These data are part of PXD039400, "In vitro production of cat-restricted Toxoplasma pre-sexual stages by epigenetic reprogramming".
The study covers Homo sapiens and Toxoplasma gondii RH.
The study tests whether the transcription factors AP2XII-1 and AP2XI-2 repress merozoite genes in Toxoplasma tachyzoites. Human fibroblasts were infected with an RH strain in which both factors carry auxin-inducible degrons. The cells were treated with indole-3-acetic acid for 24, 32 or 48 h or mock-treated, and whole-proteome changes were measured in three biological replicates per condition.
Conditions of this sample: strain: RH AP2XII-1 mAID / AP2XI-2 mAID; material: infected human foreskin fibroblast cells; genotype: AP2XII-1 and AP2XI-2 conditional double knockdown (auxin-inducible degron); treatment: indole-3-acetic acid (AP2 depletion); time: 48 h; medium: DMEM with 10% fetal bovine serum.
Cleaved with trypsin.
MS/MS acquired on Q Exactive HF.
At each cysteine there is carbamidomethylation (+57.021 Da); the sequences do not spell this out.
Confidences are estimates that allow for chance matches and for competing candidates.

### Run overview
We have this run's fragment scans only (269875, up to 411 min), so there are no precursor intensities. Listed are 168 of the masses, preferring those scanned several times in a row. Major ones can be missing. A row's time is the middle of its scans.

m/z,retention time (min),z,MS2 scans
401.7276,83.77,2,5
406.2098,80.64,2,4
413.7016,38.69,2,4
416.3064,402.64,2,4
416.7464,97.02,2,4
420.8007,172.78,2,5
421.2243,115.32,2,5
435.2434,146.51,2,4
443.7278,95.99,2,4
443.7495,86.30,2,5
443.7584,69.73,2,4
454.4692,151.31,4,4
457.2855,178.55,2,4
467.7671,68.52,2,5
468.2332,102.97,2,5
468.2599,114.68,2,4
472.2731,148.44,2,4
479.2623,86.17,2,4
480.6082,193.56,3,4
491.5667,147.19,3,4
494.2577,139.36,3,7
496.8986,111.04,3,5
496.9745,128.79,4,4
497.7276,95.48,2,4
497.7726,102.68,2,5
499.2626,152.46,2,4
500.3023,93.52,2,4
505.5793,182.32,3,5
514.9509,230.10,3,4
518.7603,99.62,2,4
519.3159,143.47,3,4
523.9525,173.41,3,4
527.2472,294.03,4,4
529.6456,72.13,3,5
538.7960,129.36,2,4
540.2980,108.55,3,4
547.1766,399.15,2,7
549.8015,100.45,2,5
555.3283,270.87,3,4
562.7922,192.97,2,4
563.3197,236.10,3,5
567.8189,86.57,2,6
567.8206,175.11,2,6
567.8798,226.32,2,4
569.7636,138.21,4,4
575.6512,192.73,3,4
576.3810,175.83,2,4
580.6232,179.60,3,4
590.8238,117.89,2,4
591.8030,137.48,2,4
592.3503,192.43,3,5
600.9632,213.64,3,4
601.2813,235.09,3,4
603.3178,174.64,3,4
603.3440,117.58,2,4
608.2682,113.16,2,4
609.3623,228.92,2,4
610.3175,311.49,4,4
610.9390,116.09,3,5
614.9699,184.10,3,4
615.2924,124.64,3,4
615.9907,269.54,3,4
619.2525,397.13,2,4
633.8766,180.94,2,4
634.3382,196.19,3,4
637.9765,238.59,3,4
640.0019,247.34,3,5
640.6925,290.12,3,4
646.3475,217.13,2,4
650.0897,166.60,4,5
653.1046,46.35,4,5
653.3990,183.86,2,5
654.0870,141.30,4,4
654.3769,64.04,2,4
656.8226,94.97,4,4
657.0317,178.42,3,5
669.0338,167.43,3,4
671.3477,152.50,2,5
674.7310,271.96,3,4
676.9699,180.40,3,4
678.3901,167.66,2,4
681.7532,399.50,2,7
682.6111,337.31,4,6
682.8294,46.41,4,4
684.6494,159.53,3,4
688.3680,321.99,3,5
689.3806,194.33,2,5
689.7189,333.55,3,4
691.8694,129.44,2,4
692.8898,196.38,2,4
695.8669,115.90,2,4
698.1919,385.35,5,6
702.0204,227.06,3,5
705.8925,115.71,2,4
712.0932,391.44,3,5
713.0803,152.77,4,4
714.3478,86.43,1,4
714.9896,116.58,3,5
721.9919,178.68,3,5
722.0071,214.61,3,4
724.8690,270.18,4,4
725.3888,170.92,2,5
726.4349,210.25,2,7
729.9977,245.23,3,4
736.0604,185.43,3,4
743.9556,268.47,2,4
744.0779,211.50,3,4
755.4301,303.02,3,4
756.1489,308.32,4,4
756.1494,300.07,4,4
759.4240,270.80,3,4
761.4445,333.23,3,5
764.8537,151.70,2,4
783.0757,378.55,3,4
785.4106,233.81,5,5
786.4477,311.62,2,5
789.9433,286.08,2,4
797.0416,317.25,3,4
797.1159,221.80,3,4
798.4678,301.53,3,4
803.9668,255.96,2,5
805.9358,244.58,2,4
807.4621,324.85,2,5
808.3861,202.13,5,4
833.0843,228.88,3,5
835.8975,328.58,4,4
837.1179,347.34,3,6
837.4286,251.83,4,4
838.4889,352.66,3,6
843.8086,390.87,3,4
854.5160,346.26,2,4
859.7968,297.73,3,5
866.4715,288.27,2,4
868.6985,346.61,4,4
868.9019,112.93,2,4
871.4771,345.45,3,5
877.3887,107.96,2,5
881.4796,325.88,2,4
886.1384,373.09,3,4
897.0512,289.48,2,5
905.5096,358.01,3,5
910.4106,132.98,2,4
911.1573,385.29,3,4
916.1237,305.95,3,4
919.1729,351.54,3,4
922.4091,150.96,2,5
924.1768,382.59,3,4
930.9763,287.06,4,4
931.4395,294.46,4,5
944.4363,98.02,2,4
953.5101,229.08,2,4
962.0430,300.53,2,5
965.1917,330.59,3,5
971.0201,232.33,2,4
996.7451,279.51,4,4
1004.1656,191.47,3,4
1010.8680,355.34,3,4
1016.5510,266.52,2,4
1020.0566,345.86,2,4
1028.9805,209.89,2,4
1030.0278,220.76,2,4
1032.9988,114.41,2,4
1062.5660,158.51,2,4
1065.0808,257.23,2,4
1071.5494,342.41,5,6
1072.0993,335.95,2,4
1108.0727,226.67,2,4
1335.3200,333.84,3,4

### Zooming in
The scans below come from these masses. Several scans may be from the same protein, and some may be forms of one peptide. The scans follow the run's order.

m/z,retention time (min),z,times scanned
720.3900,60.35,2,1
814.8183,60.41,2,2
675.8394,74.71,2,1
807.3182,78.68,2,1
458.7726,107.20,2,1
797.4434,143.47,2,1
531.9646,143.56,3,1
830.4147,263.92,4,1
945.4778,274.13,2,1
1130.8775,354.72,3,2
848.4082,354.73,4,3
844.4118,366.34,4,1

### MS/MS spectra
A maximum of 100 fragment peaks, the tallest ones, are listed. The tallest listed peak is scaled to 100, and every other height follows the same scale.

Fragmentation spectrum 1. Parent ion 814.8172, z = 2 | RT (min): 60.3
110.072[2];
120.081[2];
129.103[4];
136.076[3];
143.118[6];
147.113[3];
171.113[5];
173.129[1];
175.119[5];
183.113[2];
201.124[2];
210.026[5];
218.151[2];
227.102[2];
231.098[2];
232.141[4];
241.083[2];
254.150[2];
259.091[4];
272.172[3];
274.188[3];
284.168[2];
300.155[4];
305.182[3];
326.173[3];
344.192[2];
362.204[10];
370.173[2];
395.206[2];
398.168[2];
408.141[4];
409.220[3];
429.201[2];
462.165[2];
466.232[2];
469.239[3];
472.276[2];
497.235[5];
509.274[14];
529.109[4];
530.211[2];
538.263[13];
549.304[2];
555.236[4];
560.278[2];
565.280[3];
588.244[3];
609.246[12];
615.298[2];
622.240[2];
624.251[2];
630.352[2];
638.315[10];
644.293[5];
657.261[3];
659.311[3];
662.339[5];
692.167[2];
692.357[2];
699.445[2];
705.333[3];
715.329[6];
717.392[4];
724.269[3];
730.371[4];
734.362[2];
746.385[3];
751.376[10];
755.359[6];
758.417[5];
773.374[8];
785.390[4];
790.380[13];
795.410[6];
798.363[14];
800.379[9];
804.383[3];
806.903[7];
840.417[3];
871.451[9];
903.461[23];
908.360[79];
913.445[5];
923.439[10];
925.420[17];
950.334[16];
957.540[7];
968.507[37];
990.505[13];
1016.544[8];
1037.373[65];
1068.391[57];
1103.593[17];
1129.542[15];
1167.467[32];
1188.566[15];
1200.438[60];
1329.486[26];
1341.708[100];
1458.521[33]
Annotation:
m/z 175.119: y1
m/z 232.141: y2
m/z 609.246: y5
m/z 724.269: y6
m/z 908.360: y8
m/z 1068.391: y9
m/z 1167.467: y10
m/z 462.165: b5
m/z 398.168: b5-CH4SO
m/z 497.235: b6-CH4SO
Best match: AGADM(ox)VCPSDMMDGR [high]
From: Delta-aminolevulinic acid dehydratase (BN1205_057160, B9QJ12, Toxoplasma gondii)

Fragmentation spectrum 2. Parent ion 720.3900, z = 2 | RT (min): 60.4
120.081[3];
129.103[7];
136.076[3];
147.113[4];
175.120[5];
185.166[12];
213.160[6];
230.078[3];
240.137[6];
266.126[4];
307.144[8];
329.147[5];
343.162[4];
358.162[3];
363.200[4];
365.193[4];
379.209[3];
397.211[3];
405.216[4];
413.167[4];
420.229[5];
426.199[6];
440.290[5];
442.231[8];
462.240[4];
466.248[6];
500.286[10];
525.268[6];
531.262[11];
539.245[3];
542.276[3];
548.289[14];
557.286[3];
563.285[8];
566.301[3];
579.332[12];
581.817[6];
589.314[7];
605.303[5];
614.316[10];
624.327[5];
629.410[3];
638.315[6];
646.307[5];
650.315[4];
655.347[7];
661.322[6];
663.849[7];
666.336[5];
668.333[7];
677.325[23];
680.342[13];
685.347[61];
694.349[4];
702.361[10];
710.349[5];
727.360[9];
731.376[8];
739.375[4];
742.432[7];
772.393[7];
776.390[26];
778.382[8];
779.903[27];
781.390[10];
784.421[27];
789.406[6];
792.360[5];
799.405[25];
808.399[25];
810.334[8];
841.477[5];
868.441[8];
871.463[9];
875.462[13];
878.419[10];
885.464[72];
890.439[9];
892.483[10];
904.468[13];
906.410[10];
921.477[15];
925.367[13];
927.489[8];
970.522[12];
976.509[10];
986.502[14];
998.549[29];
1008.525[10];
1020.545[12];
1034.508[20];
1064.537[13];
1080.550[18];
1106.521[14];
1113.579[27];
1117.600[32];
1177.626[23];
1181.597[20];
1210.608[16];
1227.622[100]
Annotation:
m/z 147.113: y1
m/z 307.144: y2
m/z 420.229: y3
m/z 548.289: y4
m/z 685.347: y5
m/z 784.421: y6
m/z 885.464: y7
m/z 998.549: y8
m/z 1113.579: y9
m/z 557.286: y9²⁺
m/z 1227.622: y10
m/z 614.316: y10²⁺
m/z 663.849: y11²⁺
m/z 213.160: b2
m/z 442.231: b4
m/z 892.483: b8
m/z 1020.545: b9
m/z 129.103: y1-H2O
m/z 531.262: y4-NH3
m/z 868.441: y7-NH3
m/z 1210.608: y10-NH3
m/z 605.303: y10-H2O²⁺
m/z 875.462: b8-NH3
m/z 185.166: a2
m/z 230.078: int. ND
m/z 266.126: int. HQ
m/z 329.147: int. VND
m/z 343.162: int. NDL
m/z 365.193: int. VHQ
m/z 379.209: int. HQL
m/z 539.245: int. HQLC
Best match: IVNDLTVHQLCK [high]
From: Delta-aminolevulinic acid dehydratase (BN1205_057160, B9QJ12, Toxoplasma gondii)

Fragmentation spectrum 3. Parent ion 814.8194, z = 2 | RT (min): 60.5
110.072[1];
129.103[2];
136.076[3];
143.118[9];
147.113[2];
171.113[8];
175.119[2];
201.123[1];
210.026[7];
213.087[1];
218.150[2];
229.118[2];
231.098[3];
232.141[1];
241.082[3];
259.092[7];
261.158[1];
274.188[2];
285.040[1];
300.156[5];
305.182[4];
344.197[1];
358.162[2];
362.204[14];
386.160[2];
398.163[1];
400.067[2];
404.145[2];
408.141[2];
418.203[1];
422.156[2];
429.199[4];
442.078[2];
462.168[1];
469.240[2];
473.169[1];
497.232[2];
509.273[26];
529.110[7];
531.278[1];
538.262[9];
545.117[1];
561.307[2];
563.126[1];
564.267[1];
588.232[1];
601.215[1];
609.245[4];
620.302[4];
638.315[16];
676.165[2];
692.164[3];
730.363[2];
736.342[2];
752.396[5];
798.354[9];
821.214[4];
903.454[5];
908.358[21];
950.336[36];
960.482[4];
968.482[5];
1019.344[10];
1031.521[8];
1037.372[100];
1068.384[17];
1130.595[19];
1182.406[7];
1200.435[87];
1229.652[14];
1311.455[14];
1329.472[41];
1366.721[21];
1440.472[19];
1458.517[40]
Same precursor as scan 1 and at about the same time. The peaks in common include that scan's b5, y1, y2, y5, y8 and y9.
Annotation:
m/z 175.119: y1
m/z 232.141: y2
m/z 609.245: y5
m/z 908.358: y8
m/z 1068.384: y9
m/z 462.168: b5
m/z 497.232: b6-CH4SO
Best match: AGADM(ox)VCPSDMMDGR [fairly high]
From: Delta-aminolevulinic acid dehydratase (BN1205_057160, B9QJ12, Toxoplasma gondii)

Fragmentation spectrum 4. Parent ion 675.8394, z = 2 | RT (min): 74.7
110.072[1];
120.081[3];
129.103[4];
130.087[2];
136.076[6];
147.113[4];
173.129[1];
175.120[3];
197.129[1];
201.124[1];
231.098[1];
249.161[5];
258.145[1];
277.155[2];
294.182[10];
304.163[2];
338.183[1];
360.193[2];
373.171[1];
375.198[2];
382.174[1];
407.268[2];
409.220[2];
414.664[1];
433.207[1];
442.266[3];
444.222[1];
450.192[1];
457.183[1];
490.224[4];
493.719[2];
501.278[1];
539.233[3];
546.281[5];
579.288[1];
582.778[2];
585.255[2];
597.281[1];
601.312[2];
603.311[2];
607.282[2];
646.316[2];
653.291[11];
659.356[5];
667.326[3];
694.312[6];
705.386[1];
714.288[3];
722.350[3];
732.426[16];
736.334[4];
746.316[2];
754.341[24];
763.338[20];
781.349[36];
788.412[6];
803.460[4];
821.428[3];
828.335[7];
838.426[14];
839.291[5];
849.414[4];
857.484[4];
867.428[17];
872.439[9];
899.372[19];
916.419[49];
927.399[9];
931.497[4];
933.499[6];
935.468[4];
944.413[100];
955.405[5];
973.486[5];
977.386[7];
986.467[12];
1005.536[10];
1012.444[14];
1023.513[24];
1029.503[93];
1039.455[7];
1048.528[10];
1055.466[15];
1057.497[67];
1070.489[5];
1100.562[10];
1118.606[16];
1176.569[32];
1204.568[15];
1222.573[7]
Annotation:
m/z 147.113: y1
m/z 294.182: y2
m/z 407.268: y3
m/z 444.222: b4
m/z 607.282: b5
m/z 694.312: b6
m/z 781.349: b7
m/z 944.413: b8
m/z 1057.497: b9
m/z 1204.568: b10
m/z 129.103: y1-H2O
m/z 130.087: y1-NH3
m/z 277.155: y2-NH3
m/z 1176.569: y10-H2O
m/z 763.338: b7-H2O
m/z 382.174: b7-H2O²⁺
m/z 579.288: a5
m/z 916.419: a8
m/z 1029.503: a9
m/z 667.326: precursor-NH3²⁺
m/z 120.081: immonium F
m/z 136.076: immonium Y
Best match: RAESYSSYIFK [high]
From: Histone H2B (BN1205_106580, A0A0F7V600, Toxoplasma gondii)
Likely co-fragmented peptide: TSMHQENAVGVLTYGEER/3 at m/z 674.32, with y1 175.120, y2 304.163, y3 433.207, y4 490.224, y5 653.291, b6 714.288, y6 754.341, b7 828.335, y7 867.428, b8 899.372, y9 1023.513, b10 1055.466

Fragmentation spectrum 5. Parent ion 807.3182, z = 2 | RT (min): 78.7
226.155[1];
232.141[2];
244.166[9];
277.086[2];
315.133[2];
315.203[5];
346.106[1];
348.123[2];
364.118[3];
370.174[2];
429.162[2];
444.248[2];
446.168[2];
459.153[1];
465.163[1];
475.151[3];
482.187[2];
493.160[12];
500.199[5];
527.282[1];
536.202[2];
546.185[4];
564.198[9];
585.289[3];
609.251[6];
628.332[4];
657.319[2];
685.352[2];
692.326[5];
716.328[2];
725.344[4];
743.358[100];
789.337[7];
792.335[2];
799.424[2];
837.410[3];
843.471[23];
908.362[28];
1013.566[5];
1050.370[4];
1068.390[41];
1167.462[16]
Annotation:
m/z 232.141: y2
m/z 609.251: y5
m/z 908.362: y8
m/z 1068.390: y9
m/z 1167.462: y10
m/z 315.133: b4
m/z 446.168: b5
Best match: AGADMVCPSDMMDGR at M+1 [fairly high]
From: Delta-aminolevulinic acid dehydratase (BN1205_057160, B9QJ12, Toxoplasma gondii)

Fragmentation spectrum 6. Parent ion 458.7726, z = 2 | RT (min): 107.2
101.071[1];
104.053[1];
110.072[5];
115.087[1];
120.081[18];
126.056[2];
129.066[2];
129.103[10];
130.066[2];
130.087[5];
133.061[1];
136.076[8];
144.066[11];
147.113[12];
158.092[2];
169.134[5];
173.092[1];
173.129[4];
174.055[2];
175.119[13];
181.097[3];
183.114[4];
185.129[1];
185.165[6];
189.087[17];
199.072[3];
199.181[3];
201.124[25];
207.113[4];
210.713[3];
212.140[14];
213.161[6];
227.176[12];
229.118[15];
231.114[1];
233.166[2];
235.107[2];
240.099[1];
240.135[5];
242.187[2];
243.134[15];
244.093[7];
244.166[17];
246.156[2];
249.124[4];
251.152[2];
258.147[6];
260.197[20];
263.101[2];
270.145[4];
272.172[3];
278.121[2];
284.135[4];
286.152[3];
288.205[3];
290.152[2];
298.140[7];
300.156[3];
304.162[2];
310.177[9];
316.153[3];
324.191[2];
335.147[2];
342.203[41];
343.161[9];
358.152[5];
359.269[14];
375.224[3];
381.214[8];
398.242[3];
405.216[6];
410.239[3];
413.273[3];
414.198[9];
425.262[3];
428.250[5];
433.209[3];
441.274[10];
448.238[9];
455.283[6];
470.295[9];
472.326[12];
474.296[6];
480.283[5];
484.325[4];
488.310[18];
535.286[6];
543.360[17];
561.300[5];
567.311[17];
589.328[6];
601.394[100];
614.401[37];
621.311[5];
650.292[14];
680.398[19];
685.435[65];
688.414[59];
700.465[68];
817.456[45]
Annotation:
m/z 147.113: y1
m/z 260.197: y2
m/z 359.269: y3
m/z 488.310: y4
m/z 601.394: y5
m/z 700.465: y6
m/z 316.153: b3
m/z 129.103: y1-H2O
m/z 130.087: y1-NH3
m/z 242.187: y2-H2O
m/z 470.295: y4-H2O
m/z 199.072: b2-H2O
m/z 298.140: b3-H2O
m/z 189.087: a2
m/z 324.191: int. VLE-H2O
m/z 342.203: int. VLE
m/z 441.274: int. VLEV
Best match: DTVLEVLK [high]
From: Delta-aminolevulinic acid dehydratase (BN1205_057160, B9QJ12, Toxoplasma gondii)
Likely co-fragmented peptide: DLAAALIAR/2 at m/z 457.28, with y1 175.119, b2 229.118, y2 246.156, b3 300.156, y4 472.326, y6 614.401, y7 685.435

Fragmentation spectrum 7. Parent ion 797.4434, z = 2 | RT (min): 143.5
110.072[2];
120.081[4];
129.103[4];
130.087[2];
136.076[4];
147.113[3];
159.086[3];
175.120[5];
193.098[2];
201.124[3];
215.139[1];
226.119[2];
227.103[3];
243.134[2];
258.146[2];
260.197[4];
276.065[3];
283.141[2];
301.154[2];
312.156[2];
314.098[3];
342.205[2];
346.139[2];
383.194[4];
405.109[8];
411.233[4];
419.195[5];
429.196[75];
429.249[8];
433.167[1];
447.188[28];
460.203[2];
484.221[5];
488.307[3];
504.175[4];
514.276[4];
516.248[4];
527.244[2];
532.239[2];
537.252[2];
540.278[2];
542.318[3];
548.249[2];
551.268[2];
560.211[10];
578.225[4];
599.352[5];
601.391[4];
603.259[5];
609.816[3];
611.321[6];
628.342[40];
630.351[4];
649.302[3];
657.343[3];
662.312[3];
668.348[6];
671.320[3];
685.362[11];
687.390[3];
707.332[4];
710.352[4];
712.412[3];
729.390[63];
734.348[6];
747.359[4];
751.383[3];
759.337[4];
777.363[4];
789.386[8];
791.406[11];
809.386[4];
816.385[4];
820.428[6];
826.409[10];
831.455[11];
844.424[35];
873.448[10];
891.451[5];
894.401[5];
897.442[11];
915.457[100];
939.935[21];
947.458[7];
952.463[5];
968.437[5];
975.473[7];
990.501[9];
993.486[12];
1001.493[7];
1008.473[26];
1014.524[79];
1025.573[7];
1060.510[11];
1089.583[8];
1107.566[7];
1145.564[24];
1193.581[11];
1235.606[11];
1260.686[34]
Relative to scan 6, the neutral mass is about 677.34 Da heavier. Shared peaks include scan 6's y1, y2, y4 and y5. Shifted by that mass: scan 6's b3 to 993.486 (b9 here).
Annotation:
m/z 147.113: y1
m/z 260.197: y2
m/z 488.307: y4
m/z 601.391: y5
m/z 1260.686: y11
m/z 687.390: y12²⁺
m/z 993.486: b9
m/z 1235.606: b11
m/z 129.103: y1-H2O
m/z 130.087: y1-NH3
m/z 532.239: b5-H2O
m/z 975.473: b9-H2O
m/z 193.098: a2
m/z 136.076: immonium Y
Best match: GYISEKDTVLEVLK [fairly high]
From: Delta-aminolevulinic acid dehydratase (BN1205_057160, B9QJ12, Toxoplasma gondii)

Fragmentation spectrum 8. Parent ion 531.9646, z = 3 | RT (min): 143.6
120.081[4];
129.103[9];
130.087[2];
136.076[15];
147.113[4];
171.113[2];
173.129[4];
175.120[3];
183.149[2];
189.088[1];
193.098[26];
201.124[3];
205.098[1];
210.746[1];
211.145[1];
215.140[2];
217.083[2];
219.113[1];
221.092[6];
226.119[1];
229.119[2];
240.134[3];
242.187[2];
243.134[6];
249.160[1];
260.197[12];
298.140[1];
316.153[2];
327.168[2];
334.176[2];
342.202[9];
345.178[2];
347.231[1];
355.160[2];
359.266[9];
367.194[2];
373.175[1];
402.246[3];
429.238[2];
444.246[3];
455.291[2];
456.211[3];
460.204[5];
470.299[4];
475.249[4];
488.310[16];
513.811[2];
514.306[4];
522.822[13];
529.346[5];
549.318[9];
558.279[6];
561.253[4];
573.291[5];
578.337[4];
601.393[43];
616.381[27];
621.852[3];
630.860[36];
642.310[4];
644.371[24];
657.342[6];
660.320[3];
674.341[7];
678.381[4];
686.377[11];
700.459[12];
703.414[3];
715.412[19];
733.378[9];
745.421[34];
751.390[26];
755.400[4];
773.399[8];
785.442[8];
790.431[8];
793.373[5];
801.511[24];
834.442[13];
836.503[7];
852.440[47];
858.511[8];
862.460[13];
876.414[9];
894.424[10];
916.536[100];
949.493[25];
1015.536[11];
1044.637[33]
The same neutral mass as scan 7, at another charge and at about the same time. Recurring here: scan 7's y1, y2, y4 and y5.
Annotation:
m/z 147.113: y1
m/z 260.197: y2
m/z 359.266: y3
m/z 488.310: y4
m/z 601.393: y5
m/z 700.459: y6
m/z 801.511: y7
m/z 916.536: y8
m/z 1044.637: y9
m/z 522.822: y9²⁺
m/z 630.860: y11²⁺
m/z 221.092: b2
m/z 334.176: b3
m/z 793.373: b7
m/z 894.424: b8
m/z 129.103: y1-H2O
m/z 130.087: y1-NH3
m/z 242.187: y2-H2O
m/z 470.299: y4-H2O
m/z 513.811: y9-H2O²⁺
m/z 514.306: y9-NH3²⁺
m/z 578.337: y10-H2O²⁺
m/z 621.852: y11-H2O²⁺
m/z 876.414: b8-H2O
m/z 193.098: a2
m/z 173.129: int. IS-CO
m/z 189.088: int. SE-CO
m/z 201.124: int. IS
m/z 215.140: int. LE-CO
m/z 217.083: int. SE
m/z 229.119: int. EV
m/z 243.134: int. LE
m/z 298.140: int. DTV-H2O
m/z 316.153: int. DTV
m/z 327.168: int. SEK-H2O
m/z 342.202: int. VLE
m/z 345.178: int. SEK
m/z 355.160: int. EKD-H2O
m/z 373.175: int. EKD
m/z 429.238: int. DTVL
m/z 444.246: int. KDTV
m/z 455.291: int. LEVL
m/z 460.204: int. SEKD
m/z 136.076: immonium Y
Best match: GYISEKDTVLEVLK [high]
From: Delta-aminolevulinic acid dehydratase (BN1205_057160, B9QJ12, Toxoplasma gondii)

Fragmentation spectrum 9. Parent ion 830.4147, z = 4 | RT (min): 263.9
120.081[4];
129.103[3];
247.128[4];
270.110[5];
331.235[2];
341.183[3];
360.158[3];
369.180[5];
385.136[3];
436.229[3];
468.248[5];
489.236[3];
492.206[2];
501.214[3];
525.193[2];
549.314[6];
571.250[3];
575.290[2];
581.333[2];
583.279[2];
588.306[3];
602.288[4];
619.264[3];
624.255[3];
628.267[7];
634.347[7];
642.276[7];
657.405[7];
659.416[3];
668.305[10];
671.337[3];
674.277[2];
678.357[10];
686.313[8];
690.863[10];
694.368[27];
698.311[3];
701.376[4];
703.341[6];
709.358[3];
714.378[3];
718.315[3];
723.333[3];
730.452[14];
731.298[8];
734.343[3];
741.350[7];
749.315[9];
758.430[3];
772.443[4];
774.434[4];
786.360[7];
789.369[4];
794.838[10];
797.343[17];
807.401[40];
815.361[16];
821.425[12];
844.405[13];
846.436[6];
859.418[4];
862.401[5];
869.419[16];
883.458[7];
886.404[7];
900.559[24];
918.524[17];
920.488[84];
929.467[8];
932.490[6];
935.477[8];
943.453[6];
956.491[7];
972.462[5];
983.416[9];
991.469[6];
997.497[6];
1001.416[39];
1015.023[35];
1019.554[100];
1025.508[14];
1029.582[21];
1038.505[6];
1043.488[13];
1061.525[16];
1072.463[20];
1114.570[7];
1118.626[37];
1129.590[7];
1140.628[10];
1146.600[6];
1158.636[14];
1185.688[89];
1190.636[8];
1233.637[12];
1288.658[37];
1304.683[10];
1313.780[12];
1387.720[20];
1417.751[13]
Annotation:
m/z 331.235: y3
m/z 918.524: y8
m/z 1185.688: y11
m/z 1313.780: y12
m/z 657.405: y12²⁺
m/z 772.443: y14²⁺
m/z 686.313: b6
m/z 815.361: b7
m/z 886.404: b8
m/z 1001.416: b9
m/z 501.214: b9²⁺
m/z 1072.463: b10
m/z 129.103: y1-H2O
m/z 668.305: b6-H2O
m/z 797.343: b7-H2O
m/z 983.416: b9-H2O
m/z 492.206: b9-H2O²⁺
m/z 571.250: b11-H2O²⁺
m/z 360.158: int. DML
m/z 489.236: int. PYLD
m/z 588.306: int. PYLDV
Best match: EAEREAEADASEGADMLMVKPGLPYLDVLAK [fairly high]
From: Delta-aminolevulinic acid dehydratase (BN1205_057160, B9QJ12, Toxoplasma gondii)
Likely co-fragmented peptide: GTDPGDVVIEELFNR/2 at m/z 830.92, with y3 436.229, y4 549.314, b7 642.276, y5 678.357, y6 807.401, y7 920.488, y8 1019.554, y9 1118.626, y12 1387.720

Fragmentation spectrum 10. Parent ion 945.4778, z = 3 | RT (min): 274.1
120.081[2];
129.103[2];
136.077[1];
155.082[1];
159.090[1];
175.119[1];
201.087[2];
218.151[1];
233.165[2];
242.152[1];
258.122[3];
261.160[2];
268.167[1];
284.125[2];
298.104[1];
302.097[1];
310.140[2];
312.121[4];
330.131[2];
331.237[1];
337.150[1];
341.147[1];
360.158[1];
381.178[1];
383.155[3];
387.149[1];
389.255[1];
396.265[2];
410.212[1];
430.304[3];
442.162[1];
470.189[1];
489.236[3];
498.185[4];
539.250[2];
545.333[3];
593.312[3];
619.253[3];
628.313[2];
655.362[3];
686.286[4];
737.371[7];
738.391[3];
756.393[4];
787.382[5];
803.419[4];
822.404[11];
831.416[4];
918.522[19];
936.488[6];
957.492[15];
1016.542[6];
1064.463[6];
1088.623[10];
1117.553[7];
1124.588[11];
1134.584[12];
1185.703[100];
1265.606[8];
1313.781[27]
Annotation:
m/z 218.151: y2
m/z 331.237: y3
m/z 430.304: y4
m/z 545.333: y5
m/z 918.522: y8
m/z 1088.623: y10
m/z 1185.703: y11
m/z 1313.781: y12
m/z 201.087: b2
m/z 330.131: b3
m/z 129.103: y1-H2O
m/z 312.121: b3-H2O
m/z 383.155: b4-H2O
m/z 498.185: b5-H2O
m/z 155.082: int. PG
m/z 268.167: int. PGL
m/z 360.158: int. DML
m/z 387.149: int. AEAD
m/z 396.265: int. KPGL
m/z 489.236: int. PYLD
m/z 136.077: immonium Y
Best match: EAEADASEGADMLMVKPGLPYLDVLAK at M+1 [fairly high]
From: Delta-aminolevulinic acid dehydratase (BN1205_057160, B9QJ12, Toxoplasma gondii)

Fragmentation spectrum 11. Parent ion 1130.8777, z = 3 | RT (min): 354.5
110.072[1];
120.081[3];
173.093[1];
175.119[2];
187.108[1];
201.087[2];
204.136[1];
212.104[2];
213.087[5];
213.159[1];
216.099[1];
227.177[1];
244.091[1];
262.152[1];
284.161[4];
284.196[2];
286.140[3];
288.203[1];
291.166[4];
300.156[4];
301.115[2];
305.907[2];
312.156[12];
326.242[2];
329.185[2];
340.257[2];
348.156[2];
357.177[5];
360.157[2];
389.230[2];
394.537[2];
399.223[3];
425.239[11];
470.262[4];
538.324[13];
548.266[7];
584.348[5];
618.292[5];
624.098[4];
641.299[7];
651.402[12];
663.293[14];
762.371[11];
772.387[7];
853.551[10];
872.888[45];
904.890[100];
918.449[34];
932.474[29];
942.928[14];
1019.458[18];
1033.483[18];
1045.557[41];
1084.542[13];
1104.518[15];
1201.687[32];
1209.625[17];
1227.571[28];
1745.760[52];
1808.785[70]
Annotation:
m/z 204.136: y2
m/z 291.166: y3
m/z 548.266: y5
m/z 663.293: y6
m/z 762.371: y7
m/z 918.449: y9
m/z 1033.483: y10
m/z 1227.571: y12
m/z 1808.785: y17
m/z 904.890: y17²⁺
m/z 201.087: b2
m/z 348.156: b3
m/z 772.387: b7
m/z 187.108: y2-NH3
m/z 872.888: y17-CH4SO²⁺
m/z 641.299: b6-H2O
m/z 173.093: a2
m/z 213.087: int. PD
m/z 213.159: int. VL
m/z 216.099: int. QS
m/z 227.177: int. LL
m/z 284.196: int. VAL
m/z 286.140: int. ADV
m/z 300.156: int. LAD
m/z 312.156: int. PDV
m/z 326.242: int. VLL
m/z 340.257: int. LLL
m/z 357.177: int. ADVA
m/z 360.157: int. FPD
m/z 399.223: int. LADV
m/z 425.239: int. PDVL
m/z 538.324: int. PDVLL
m/z 110.072: immonium H
m/z 120.081: immonium F
Best match: EAFPDVLLLADVALDPYSSM(ox)GHDGVVDEQSGK [fairly high]
From: Delta-aminolevulinic acid dehydratase (BN1205_057160, B9QJ12, Toxoplasma gondii)

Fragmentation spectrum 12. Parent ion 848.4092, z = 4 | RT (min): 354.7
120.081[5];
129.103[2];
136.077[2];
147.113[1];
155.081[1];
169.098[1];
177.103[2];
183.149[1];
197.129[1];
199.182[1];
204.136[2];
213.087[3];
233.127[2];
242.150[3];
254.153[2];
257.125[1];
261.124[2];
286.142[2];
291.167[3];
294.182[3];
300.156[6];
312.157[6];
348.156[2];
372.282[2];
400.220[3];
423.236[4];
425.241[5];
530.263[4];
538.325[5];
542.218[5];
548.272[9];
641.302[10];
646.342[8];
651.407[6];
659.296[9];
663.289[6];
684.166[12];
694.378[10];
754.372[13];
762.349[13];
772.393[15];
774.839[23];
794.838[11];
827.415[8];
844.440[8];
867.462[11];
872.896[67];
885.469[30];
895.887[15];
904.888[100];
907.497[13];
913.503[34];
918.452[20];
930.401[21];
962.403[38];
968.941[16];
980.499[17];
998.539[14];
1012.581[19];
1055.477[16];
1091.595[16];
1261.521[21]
Same neutral mass as scan 11, in a different charge state and at about the same time. Shared peaks include that scan's b3, b7, y2, y3, y5, y6, y9 and y17²⁺.
Annotation:
m/z 147.113: y1
m/z 204.136: y2
m/z 291.167: y3
m/z 548.272: y5
m/z 663.289: y6
m/z 762.349: y7
m/z 918.452: y9
m/z 774.839: y15²⁺
m/z 904.888: y17²⁺
m/z 962.403: y18²⁺
m/z 348.156: b3
m/z 659.296: b6
m/z 772.393: b7
m/z 885.469: b8
m/z 998.539: b9
m/z 129.103: y1-H2O
m/z 530.263: y5-H2O
m/z 872.896: y17-CH4SO²⁺
m/z 895.887: y17-H2O²⁺
m/z 930.401: y18-CH4SO²⁺
m/z 542.218: b5-H2O
m/z 641.302: b6-H2O
m/z 754.372: b7-H2O
m/z 867.462: b8-H2O
m/z 213.087: int. PD
m/z 233.127: int. PY-CO
m/z 261.124: int. PY
m/z 286.142: int. ADV
m/z 300.156: int. LAD
m/z 312.157: int. PDV
m/z 425.241: int. PDVL
m/z 538.325: int. PDVLL
m/z 651.407: int. PDVLLL
m/z 120.081: immonium F
m/z 136.077: immonium Y
Best match: EAFPDVLLLADVALDPYSSM(ox)GHDGVVDEQSGK [fairly high]
From: Delta-aminolevulinic acid dehydratase (BN1205_057160, B9QJ12, Toxoplasma gondii)

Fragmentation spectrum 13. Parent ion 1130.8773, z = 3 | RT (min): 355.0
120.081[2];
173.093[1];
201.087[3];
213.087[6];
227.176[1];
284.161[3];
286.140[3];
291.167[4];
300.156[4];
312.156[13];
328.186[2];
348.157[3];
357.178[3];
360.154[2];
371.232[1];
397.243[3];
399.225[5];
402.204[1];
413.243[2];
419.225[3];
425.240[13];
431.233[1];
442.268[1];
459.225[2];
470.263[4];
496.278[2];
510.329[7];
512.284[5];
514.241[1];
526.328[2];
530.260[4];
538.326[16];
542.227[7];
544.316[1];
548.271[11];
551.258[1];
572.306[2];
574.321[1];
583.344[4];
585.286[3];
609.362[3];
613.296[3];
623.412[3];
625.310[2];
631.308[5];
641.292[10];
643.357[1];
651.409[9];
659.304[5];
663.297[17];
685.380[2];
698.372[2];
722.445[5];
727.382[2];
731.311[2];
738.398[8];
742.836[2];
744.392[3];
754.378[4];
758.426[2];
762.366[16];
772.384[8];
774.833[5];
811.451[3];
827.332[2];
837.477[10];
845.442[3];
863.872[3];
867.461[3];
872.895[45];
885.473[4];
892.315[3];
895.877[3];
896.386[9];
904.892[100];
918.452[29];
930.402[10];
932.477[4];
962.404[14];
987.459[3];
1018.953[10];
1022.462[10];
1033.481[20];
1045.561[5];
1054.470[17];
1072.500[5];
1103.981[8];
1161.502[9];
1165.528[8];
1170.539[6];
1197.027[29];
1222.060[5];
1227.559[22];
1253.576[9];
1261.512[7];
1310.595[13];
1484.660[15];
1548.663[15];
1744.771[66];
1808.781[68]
Same precursor as scan 11. Recurring here: scan 11's y5, y6, y7, y9, y10, y12, y17 and y17²⁺.
Annotation:
m/z 291.167: y3
m/z 419.225: y4
m/z 548.271: y5
m/z 663.297: y6
m/z 762.366: y7
m/z 918.452: y9
m/z 1033.481: y10
m/z 1170.539: y11
m/z 1227.559: y12
m/z 731.311: y14²⁺
m/z 1548.663: y15
m/z 774.833: y15²⁺
m/z 1808.781: y17
m/z 904.892: y17²⁺
m/z 962.404: y18²⁺
m/z 1018.953: y19²⁺
m/z 1054.470: y20²⁺
m/z 1161.502: y22²⁺
m/z 1197.027: y23²⁺
m/z 1253.576: y24²⁺
m/z 201.087: b2
m/z 348.157: b3
m/z 659.304: b6
m/z 772.384: b7
m/z 885.473: b8
m/z 402.204: y4-NH3
m/z 530.260: y5-H2O
m/z 1310.595: y13-CH4SO
m/z 1484.660: y15-CH4SO
m/z 742.836: y15-CH4SO²⁺
m/z 1744.771: y17-CH4SO
m/z 872.895: y17-CH4SO²⁺
m/z 895.877: y17-H2O²⁺
m/z 896.386: y17-NH3²⁺
m/z 930.402: y18-CH4SO²⁺
m/z 1022.462: y20-CH4SO²⁺
m/z 542.227: b5-H2O
m/z 641.292: b6-H2O
m/z 754.378: b7-H2O
m/z 867.461: b8-H2O
m/z 173.093: a2
m/z 631.308: a6
m/z 744.392: a7
m/z 213.087: int. PD
m/z 227.176: int. LL
m/z 286.140: int. ADV
m/z 300.156: int. LAD
m/z 312.156: int. PDV
m/z 328.186: int. DVL
m/z 357.178: int. ADVA
m/z 360.154: int. FPD
m/z 399.225: int. LADV
m/z 413.243: int. LLAD
m/z 425.240: int. PDVL
m/z 459.225: int. FPDV
m/z 538.326: int. PDVLL
m/z 651.409: int. PDVLLL
m/z 120.081: immonium F
Best match: EAFPDVLLLADVALDPYSSM(ox)GHDGVVDEQSGK [high]
From: Delta-aminolevulinic acid dehydratase (BN1205_057160, B9QJ12, Toxoplasma gondii)

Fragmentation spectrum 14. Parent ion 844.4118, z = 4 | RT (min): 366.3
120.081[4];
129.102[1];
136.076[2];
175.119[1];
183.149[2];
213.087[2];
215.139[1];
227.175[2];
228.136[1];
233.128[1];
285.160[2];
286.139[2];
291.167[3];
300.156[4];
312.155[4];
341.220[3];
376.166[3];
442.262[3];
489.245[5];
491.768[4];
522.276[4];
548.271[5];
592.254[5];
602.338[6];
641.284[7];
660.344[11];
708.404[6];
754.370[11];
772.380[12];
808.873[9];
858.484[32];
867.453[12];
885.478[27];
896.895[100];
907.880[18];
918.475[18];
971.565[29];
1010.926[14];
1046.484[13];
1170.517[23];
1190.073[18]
Against scan 12, this peptide measures about 15.99 Da lighter. Recurring here: that scan's b7, b8, y3 and y5. Shifted by that mass, divided by the ion's charge: that scan's y17²⁺ to 896.895.
Annotation:
m/z 291.167: y3
m/z 548.271: y5
m/z 1170.517: y11
m/z 896.895: y17²⁺
m/z 1046.484: y20²⁺
m/z 772.380: b7
m/z 885.478: b8
m/z 129.102: y1-H2O
m/z 641.284: b6-H2O
m/z 754.370: b7-H2O
m/z 867.453: b8-H2O
m/z 213.087: int. PD
m/z 227.175: int. LL
m/z 286.139: int. ADV
m/z 300.156: int. LAD
m/z 312.155: int. PDV
m/z 120.081: immonium F
m/z 136.076: immonium Y
Best match: EAFPDVLLLADVALDPYSSMGHDGVVDEQSGK [low]
From: Delta-aminolevulinic acid dehydratase (BN1205_057160, B9QJ12, Toxoplasma gondii), if the peptide is right

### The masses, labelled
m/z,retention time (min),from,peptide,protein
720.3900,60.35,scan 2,IVNDLTVHQLCK,Delta-aminolevulinic acid dehydratase (B9QJ12)
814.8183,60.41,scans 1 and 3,AGADM(ox)VCPSDMMDGR,Delta-aminolevulinic acid dehydratase (B9QJ12)
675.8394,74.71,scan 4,RAESYSSYIFK,Histone H2B (A0A0F7V600)
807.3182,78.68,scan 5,AGADMVCPSDMMDGR at M+1,Delta-aminolevulinic acid dehydratase (B9QJ12)
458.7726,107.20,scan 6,DTVLEVLK,Delta-aminolevulinic acid dehydratase (B9QJ12)
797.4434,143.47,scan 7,GYISEKDTVLEVLK,Delta-aminolevulinic acid dehydratase (B9QJ12)
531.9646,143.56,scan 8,GYISEKDTVLEVLK,Delta-aminolevulinic acid dehydratase (B9QJ12)
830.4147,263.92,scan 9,EAEREAEADASEGADMLMVKPGLPYLDVLAK,Delta-aminolevulinic acid dehydratase (B9QJ12)
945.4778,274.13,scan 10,EAEADASEGADMLMVKPGLPYLDVLAK at M+1,Delta-aminolevulinic acid dehydratase (B9QJ12)
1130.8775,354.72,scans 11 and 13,EAFPDVLLLADVALDPYSSM(ox)GHDGVVDEQSGK,Delta-aminolevulinic acid dehydratase (B9QJ12)
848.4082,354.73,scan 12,EAFPDVLLLADVALDPYSSM(ox)GHDGVVDEQSGK,Delta-aminolevulinic acid dehydratase (B9QJ12)
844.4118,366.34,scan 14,EAFPDVLLLADVALDPYSSMGHDGVVDEQSGK (uncertain),"Delta-aminolevulinic acid dehydratase (B9QJ12), if the peptide is right"

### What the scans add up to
- Scans 1, 2, 3, 5, 6, 7, 8, 9, 10, 11, 12 and 13: 7 peptides of Delta-aminolevulinic acid dehydratase (BN1205_057160, B9QJ12, Toxoplasma gondii). These scans cover residues 430-473, 481-495, 554-584 and 612-625 of its 662 residues. Scan 14 may belong here too.